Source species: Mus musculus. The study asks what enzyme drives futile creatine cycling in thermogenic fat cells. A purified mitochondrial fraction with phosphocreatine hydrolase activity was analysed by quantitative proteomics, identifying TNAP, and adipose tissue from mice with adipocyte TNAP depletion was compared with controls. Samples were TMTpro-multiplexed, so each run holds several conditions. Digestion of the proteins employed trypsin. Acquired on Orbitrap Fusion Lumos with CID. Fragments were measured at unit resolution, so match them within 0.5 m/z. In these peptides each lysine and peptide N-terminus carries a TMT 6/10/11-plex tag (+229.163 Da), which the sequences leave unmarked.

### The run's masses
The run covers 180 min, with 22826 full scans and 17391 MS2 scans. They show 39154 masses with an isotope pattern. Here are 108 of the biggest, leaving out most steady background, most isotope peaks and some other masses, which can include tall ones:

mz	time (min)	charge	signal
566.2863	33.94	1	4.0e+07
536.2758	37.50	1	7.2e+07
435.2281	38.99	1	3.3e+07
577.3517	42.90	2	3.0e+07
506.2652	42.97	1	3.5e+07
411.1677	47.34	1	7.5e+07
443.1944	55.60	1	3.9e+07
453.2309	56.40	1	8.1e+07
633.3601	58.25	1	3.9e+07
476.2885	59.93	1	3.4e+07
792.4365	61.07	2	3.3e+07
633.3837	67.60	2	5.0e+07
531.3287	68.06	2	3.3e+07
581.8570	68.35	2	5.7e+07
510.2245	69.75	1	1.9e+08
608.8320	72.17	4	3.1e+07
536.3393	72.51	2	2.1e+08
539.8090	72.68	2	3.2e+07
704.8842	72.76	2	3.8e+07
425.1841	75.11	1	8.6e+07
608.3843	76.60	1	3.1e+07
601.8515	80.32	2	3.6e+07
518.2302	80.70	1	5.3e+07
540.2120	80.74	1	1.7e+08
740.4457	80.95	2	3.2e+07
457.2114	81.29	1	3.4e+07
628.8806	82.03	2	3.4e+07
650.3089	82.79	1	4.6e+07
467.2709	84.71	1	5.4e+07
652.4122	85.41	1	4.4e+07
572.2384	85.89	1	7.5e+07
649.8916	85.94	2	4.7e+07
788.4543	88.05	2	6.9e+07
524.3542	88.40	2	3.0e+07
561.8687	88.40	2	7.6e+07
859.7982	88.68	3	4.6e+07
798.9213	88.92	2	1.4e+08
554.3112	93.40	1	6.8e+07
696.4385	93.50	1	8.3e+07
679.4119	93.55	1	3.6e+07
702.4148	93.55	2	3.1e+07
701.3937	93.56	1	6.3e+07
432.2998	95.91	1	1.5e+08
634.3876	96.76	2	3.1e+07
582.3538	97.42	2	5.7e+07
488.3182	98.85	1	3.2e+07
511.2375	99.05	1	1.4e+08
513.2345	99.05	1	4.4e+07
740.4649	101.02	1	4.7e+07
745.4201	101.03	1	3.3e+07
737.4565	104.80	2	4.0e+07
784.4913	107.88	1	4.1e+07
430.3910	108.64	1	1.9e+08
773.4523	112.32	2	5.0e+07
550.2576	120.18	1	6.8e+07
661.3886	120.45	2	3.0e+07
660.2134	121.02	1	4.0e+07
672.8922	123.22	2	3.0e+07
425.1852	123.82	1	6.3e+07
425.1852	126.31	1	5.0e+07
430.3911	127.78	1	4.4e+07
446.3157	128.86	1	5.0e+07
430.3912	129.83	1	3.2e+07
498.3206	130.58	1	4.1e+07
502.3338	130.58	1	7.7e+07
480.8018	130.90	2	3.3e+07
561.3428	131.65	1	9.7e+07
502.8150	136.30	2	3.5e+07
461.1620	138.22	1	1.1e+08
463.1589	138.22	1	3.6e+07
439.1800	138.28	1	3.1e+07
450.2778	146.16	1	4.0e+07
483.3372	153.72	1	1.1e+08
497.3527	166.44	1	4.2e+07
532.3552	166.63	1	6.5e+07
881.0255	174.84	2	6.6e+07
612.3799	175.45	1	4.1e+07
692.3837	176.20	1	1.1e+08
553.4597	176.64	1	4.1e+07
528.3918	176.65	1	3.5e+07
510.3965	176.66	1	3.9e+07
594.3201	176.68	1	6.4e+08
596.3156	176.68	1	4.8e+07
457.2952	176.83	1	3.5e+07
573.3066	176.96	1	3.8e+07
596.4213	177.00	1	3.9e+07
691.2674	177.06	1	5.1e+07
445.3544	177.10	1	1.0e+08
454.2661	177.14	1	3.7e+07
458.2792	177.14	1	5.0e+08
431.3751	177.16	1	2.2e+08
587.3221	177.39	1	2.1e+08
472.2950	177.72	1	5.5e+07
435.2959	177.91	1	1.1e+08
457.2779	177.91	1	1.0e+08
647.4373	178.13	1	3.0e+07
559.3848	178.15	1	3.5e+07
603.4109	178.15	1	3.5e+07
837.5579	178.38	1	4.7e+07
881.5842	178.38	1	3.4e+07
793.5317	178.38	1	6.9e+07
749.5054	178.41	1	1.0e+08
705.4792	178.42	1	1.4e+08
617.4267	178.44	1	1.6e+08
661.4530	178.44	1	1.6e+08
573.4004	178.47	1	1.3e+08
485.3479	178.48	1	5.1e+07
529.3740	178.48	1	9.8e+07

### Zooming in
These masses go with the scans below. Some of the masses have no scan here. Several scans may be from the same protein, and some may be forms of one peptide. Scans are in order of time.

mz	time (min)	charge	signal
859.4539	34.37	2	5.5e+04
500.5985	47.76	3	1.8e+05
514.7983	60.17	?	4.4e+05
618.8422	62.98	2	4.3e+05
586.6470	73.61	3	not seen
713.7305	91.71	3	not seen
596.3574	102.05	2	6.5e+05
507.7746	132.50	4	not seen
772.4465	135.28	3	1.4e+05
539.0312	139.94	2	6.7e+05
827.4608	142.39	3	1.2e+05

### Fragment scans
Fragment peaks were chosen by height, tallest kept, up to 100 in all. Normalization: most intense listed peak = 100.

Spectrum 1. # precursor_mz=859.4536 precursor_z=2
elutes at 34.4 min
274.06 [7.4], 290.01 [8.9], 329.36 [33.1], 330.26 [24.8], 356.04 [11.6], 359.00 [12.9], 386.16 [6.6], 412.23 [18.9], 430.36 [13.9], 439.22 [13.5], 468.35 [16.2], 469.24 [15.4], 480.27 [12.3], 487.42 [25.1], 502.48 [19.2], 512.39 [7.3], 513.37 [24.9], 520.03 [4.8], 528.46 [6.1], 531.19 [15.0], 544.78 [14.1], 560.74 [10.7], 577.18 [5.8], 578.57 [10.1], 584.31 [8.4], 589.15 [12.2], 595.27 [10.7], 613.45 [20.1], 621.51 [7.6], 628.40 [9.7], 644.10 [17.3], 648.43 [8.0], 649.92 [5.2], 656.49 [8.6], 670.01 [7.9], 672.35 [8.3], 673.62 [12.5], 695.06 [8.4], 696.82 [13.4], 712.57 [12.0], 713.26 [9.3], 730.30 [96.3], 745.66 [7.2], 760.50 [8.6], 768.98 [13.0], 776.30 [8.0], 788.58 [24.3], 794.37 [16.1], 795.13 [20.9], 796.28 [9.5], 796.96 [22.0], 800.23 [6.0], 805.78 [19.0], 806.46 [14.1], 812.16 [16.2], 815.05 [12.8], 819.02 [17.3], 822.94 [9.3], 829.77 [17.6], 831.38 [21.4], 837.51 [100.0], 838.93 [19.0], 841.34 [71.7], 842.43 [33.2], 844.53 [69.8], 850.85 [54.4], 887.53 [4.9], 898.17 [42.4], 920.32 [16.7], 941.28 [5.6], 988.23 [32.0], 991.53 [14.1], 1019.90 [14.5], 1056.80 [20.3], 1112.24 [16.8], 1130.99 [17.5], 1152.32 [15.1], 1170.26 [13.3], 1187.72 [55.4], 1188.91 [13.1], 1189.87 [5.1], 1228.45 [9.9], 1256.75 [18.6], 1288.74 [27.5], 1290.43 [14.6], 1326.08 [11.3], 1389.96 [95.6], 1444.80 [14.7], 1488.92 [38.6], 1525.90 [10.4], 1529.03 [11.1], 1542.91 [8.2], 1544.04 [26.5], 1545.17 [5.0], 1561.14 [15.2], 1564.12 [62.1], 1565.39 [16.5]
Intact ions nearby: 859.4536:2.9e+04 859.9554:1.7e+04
First choice: VTTGGNQTGPNSSIR [90%]
Protein: Mitochondrial antiviral-signaling protein (Mavs, Q8VCF0)
Explained peaks:
329.36: b1
430.36: b2
513.37: b3-18
528.46: y10-18^2
656.49: y6-17
673.62: y6
730.30: y7
831.38: y8
850.85: precursor-18^2
887.53: b7
1187.72: y12
1188.91: y12+i
1256.75: b11
1288.74: y13
1389.96: y14
1525.90: b14-18
1544.04: b14
1545.17: b14+i

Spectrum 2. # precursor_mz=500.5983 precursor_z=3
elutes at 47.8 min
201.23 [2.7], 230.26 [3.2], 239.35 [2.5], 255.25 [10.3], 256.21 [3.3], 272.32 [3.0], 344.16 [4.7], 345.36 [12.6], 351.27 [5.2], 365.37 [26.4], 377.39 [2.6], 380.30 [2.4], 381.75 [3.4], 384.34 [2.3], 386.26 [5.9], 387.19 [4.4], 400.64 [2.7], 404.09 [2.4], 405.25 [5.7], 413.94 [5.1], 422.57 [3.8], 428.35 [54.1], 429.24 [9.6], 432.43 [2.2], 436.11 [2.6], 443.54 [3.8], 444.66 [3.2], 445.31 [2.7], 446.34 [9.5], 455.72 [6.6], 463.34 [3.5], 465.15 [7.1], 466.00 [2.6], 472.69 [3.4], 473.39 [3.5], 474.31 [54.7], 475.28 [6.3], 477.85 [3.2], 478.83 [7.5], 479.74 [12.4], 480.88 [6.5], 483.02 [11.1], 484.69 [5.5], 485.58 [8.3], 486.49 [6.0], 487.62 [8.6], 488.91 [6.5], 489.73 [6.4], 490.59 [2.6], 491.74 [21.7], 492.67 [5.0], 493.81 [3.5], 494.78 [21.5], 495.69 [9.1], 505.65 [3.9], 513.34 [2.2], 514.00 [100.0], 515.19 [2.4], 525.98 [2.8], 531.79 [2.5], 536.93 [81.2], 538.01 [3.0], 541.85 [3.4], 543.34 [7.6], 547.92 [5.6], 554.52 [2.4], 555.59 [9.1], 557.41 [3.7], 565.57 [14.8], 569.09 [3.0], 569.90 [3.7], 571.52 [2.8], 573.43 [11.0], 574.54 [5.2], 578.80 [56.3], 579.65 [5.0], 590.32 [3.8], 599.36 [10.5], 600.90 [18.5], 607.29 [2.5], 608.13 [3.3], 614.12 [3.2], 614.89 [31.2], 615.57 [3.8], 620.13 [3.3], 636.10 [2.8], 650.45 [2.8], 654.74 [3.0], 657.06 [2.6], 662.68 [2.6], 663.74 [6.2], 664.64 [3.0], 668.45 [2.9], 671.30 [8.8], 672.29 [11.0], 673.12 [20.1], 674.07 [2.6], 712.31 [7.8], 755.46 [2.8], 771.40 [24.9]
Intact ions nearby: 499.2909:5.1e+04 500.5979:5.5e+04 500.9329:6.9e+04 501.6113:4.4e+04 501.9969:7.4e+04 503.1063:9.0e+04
First choice: DEVRPMDGVPR [99%]
Protein: Hormone-sensitive lipase (Lipe, P54310)
Explained peaks:
255.25: y2-17
345.36: b1
365.37: b4^2
428.35: y4
429.24: y4+i
446.34: a2
474.31: b2
475.28: b2+i
479.74: b6^2
494.78: precursor-18^3
514.00: y9^2
536.93: b7^2
543.34: y5
565.57: b8^2
573.43: b3
574.54: b3+i
578.80: y10^2
614.89: b9^2
771.40: y7

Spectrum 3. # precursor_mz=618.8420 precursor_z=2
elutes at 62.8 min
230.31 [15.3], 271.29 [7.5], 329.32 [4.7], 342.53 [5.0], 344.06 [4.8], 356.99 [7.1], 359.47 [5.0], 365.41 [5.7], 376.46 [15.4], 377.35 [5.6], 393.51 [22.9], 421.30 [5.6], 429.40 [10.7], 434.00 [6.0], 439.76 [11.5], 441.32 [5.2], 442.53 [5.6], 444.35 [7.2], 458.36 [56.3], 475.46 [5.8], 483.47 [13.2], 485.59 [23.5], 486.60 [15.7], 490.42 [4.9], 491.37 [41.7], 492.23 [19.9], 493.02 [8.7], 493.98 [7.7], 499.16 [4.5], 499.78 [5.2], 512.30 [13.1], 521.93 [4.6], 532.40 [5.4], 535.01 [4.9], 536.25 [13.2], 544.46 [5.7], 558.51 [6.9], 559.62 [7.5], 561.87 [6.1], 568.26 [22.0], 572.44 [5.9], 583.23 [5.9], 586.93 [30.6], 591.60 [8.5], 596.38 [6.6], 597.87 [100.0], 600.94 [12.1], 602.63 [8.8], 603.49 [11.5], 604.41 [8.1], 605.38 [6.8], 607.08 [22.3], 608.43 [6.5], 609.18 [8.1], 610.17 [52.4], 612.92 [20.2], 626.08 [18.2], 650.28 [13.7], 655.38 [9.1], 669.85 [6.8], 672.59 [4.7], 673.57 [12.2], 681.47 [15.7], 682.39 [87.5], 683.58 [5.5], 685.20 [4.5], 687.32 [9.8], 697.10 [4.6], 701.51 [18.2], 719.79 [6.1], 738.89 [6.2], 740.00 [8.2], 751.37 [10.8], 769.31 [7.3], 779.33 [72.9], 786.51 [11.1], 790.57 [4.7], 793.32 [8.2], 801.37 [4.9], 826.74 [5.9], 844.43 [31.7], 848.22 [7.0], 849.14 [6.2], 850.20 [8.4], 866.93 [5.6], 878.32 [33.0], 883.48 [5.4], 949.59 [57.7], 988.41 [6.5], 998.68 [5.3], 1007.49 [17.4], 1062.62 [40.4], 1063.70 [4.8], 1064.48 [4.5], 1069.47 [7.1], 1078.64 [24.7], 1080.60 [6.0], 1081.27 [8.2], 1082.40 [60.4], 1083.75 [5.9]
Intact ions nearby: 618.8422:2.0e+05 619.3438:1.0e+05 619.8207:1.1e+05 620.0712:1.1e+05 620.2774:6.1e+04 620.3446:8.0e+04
First choice: YEQEVALR [98%]
Explained peaks:
271.29: y2-17
441.32: y4-17
458.36: y4
610.17: precursor-18^2
650.28: b3
779.33: b4
844.43: y7
878.32: b5
949.59: b6
1062.62: b7
1063.70: b7+i

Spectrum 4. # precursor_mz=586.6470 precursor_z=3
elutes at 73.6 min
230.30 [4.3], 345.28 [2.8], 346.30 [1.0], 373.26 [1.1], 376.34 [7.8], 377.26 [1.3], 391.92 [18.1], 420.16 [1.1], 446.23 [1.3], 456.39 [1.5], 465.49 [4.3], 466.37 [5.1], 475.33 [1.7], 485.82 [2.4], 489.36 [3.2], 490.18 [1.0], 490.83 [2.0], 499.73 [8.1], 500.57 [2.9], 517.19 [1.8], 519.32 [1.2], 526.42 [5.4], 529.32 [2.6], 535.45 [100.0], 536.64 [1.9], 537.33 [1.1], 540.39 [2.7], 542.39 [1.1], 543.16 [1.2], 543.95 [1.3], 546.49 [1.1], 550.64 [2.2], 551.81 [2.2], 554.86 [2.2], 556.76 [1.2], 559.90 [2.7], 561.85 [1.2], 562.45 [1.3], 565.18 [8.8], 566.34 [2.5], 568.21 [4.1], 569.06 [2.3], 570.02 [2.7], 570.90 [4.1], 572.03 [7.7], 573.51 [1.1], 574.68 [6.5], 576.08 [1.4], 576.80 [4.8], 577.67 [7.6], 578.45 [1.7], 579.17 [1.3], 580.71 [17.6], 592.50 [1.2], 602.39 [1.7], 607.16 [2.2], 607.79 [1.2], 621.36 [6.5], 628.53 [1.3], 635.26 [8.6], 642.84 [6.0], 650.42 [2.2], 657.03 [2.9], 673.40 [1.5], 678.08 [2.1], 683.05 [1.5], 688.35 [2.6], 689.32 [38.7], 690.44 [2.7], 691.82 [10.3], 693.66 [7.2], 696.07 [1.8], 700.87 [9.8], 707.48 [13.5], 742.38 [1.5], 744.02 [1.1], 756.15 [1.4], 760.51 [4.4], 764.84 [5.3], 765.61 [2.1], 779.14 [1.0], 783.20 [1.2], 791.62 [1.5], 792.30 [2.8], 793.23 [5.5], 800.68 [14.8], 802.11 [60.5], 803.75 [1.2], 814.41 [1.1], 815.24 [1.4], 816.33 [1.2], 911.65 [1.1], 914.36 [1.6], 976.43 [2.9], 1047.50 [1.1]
First choice: none found

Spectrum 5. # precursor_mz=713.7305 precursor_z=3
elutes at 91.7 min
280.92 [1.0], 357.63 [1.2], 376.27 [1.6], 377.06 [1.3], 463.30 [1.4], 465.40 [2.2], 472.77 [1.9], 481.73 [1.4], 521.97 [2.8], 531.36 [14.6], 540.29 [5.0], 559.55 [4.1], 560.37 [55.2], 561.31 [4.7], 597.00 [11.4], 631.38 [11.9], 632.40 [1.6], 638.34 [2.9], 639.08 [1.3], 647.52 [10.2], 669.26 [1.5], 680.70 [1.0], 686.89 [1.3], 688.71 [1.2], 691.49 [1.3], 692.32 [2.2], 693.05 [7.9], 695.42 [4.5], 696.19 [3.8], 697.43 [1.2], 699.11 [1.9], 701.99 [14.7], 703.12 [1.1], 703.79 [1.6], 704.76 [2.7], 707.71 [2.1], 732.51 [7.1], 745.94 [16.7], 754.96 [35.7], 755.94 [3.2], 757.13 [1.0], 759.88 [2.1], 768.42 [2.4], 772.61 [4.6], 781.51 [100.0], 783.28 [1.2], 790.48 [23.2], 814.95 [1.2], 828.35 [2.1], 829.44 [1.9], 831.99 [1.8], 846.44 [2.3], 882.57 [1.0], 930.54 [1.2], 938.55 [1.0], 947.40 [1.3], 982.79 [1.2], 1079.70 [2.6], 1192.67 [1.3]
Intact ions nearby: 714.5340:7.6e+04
First choice: STAAMTSTVLTNTAPSK [99%]
Protein: Mitochondrial antiviral-signaling protein (Mavs, Q8VCF0)
Explained peaks:
521.97: y8-18^2
540.29: b9^2
560.37: y3 or b4
597.00: b10^2
631.38: y4
632.40: y4+i
638.34: b11-18^2
647.52: b11^2
695.42: b12-18^2
707.71: precursor-18^3
732.51: y5
745.94: b13-18^2
754.96: b13^2
781.51: b14-18^2 or y13-18^2
790.48: y13^2 or b14^2
846.44: y6
1079.70: b9
1192.67: b10

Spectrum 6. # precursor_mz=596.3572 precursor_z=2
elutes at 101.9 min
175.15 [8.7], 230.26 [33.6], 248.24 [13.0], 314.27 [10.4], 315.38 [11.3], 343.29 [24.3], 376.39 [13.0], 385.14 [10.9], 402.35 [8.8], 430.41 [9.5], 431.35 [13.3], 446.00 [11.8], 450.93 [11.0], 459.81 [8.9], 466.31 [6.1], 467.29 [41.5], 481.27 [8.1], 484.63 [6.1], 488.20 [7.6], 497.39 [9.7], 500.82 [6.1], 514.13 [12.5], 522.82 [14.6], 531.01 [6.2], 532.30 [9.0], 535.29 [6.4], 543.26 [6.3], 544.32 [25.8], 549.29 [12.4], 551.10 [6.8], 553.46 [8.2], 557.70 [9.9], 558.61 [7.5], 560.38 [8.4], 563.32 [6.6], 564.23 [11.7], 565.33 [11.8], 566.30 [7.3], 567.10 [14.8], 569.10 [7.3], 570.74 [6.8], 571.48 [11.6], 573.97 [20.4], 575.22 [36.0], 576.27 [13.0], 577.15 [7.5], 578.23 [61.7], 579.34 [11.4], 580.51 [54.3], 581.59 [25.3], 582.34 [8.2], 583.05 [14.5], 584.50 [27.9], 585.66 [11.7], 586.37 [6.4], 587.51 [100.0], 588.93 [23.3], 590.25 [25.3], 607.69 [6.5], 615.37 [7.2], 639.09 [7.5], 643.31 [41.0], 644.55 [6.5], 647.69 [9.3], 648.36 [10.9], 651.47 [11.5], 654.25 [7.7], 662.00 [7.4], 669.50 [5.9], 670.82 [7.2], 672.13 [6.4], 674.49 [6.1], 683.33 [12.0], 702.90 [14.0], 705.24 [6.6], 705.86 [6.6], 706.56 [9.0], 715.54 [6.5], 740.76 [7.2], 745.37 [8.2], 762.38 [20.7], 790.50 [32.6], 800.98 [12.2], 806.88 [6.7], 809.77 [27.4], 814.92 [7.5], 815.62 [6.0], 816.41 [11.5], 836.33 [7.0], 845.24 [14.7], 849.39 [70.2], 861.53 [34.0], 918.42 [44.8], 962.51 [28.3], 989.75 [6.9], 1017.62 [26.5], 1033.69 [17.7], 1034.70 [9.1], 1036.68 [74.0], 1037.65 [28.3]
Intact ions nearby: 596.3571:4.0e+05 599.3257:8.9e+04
First choice: LSNVFAGVR [99%]
Protein: Hormone-sensitive lipase (Lipe, P54310)
Explained peaks:
175.15: y1
343.29: b1
402.35: a2 or y4
430.41: b2
532.30: y5-17
544.32: b3
549.29: y5
587.51: precursor-18^2
615.37: a4
643.31: b4
648.36: y6
745.37: y7-17
762.38: y7
790.50: b5
849.39: y8
861.53: b6
918.42: b7
1017.62: b8

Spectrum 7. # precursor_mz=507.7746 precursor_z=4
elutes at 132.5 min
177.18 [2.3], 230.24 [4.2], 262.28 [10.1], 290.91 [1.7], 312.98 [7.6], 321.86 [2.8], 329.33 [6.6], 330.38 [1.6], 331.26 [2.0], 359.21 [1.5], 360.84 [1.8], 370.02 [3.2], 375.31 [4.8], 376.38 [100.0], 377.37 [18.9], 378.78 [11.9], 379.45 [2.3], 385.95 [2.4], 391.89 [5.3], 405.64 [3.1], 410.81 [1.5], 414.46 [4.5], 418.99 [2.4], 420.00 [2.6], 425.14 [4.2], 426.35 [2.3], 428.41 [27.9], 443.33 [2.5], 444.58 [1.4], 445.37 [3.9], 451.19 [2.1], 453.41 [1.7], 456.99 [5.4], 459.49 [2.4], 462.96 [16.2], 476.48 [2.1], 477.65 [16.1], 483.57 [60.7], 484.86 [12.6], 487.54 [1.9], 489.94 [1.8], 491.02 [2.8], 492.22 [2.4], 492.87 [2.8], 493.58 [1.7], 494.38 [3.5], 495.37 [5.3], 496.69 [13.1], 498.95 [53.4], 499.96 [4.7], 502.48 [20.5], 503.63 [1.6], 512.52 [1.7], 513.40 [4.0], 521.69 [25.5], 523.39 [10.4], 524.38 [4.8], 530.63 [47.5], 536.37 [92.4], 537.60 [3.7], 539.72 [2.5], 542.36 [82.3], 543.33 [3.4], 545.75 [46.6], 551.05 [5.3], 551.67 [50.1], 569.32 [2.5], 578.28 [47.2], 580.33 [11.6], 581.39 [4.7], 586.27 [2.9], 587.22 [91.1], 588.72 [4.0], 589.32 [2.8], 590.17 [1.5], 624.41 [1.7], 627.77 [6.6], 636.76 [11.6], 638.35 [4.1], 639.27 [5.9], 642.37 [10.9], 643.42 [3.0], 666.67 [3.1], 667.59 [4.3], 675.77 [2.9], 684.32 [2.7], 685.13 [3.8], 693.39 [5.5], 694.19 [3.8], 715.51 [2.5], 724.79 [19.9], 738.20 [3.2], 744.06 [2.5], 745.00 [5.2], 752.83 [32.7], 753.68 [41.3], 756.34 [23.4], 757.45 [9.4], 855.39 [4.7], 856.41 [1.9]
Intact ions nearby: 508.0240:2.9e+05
First choice: no reliable match

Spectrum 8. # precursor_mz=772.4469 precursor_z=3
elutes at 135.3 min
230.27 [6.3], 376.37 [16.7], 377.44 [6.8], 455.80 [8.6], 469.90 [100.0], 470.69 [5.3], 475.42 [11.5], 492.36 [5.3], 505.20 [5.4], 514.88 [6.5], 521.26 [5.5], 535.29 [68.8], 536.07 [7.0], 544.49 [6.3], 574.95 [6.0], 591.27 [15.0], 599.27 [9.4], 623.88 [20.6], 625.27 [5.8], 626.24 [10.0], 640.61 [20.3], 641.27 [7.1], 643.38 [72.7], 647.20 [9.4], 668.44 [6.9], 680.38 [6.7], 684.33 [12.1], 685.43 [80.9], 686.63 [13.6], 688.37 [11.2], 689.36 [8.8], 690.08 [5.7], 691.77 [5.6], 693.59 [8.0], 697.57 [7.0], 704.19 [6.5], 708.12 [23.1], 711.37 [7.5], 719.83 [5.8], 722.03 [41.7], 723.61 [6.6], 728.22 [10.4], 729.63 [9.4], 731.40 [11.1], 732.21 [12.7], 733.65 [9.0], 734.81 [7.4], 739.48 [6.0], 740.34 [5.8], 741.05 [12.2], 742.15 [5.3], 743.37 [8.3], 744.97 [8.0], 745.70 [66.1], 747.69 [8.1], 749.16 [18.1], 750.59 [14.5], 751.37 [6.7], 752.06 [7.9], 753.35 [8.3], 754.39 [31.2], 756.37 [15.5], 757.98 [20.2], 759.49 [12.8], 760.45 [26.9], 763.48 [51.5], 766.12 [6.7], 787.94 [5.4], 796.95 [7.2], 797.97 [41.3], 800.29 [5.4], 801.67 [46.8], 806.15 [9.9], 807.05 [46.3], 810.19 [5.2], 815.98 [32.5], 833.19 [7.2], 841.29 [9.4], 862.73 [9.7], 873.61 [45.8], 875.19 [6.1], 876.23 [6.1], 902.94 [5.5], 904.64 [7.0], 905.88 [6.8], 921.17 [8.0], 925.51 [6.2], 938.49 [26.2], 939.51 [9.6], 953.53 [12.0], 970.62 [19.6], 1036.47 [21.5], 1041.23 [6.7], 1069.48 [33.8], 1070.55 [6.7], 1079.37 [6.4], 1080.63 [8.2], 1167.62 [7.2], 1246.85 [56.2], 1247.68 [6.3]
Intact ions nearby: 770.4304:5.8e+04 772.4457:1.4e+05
First choice: SSQGVLHMPLYTSPIVK [99%]
Protein: Hormone-sensitive lipase (Lipe, P54310)
Explained peaks:
376.37: y1
469.90: b7^2
475.42: y2
535.29: b8^2
623.88: y9^2
640.61: b10^2
668.44: y4-17
685.43: y4
686.63: y4+i
688.37: b5
722.03: b11^2
749.16: y11-18^2
757.98: y11^2
763.48: b12-18^2
801.67: b6
807.05: b13-18^2
815.98: b13^2
873.61: y6
921.17: b15^2
938.49: b7
939.51: b7+i
970.62: b16^2
1036.47: y7
1069.48: b8
1070.55: b8+i
1246.85: y9
1247.68: y9+i

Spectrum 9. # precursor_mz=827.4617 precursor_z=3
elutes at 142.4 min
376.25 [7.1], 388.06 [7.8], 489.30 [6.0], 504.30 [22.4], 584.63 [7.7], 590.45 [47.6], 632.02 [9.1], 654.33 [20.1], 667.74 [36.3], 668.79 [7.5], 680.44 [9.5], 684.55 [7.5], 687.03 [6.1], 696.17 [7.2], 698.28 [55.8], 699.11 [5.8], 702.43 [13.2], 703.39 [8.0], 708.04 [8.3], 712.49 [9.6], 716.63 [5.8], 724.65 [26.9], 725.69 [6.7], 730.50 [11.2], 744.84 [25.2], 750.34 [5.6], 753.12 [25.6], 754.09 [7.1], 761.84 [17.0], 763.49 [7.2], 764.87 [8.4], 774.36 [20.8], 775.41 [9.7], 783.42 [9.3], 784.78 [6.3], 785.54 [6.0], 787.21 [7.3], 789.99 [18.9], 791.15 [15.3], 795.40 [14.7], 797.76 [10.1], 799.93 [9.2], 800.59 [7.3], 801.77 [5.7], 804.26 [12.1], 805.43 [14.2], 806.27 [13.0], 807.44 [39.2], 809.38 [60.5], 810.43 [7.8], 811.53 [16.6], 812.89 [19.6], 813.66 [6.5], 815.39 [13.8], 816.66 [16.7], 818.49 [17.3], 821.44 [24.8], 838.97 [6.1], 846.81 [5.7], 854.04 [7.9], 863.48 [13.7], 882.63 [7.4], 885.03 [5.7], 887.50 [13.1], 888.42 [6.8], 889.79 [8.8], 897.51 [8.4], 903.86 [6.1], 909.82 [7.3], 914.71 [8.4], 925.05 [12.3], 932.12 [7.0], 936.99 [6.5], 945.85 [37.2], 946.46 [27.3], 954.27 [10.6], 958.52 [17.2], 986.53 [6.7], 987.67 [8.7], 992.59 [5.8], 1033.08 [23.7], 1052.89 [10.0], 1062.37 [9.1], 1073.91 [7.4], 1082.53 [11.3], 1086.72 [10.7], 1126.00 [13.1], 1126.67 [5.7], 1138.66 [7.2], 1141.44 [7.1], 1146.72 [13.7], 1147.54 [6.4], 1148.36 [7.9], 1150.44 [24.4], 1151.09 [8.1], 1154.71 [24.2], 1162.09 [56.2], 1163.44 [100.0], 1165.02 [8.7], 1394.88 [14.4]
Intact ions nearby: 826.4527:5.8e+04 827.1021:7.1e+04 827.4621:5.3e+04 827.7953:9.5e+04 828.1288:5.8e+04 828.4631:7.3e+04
First choice: SVSEAALAQPEGLLGTDTLK with a sodium ion in place of a proton (+21.982 Da) (unlocalised) [90%]
Protein: Hormone-sensitive lipase (Lipe, P54310)
Explained peaks:
376.25: y1
489.30: y2
590.45: y3
667.74: b11^2
698.28: y11^2
753.12: b13^2 or y12-18^2
761.84: y12^2
774.36: b6
775.41: b6+i
797.76: y13^2
809.38: b14^2
821.44: precursor-18^3
854.04: y14^2
863.48: y6
887.50: b7
889.79: y15^2
925.05: y16^2
936.99: b17-18^2
945.85: b17^2
958.52: b8
987.67: b18-18^2
1033.08: y18^2
1052.89: b19^2
1082.53: y19^2
1086.72: b9
1146.72: y9
1147.54: y9+i
1394.88: y11

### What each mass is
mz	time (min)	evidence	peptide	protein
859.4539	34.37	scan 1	VTTGGNQTGPNSSIR	Mavs
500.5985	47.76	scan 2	DEVRPMDGVPR	Lipe
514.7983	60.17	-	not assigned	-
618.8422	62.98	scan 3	YEQEVALR	-
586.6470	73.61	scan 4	not assigned	-
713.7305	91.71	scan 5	STAAMTSTVLTNTAPSK	Mavs
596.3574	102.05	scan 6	LSNVFAGVR	Lipe
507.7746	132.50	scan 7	not assigned	-
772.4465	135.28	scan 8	SSQGVLHMPLYTSPIVK	Lipe
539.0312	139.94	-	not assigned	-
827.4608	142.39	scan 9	SVSEAALAQPEGLLGTDTLK, carrying a sodium ion in place of a proton (+21.982 Da) at an undetermined site	Lipe

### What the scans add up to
- Scans 1 and 5: 2 peptides of Mitochondrial antiviral-signaling protein (Mavs, Q8VCF0). These scans cover residues 309-325 and 372-386 of its 503 residues.
- Scans 2, 6, 8 and 9: 4 peptides of Hormone-sensitive lipase (Lipe, P54310). These scans cover residues 33-41, 557-576, 626-636 and 650-666 of its 759 residues.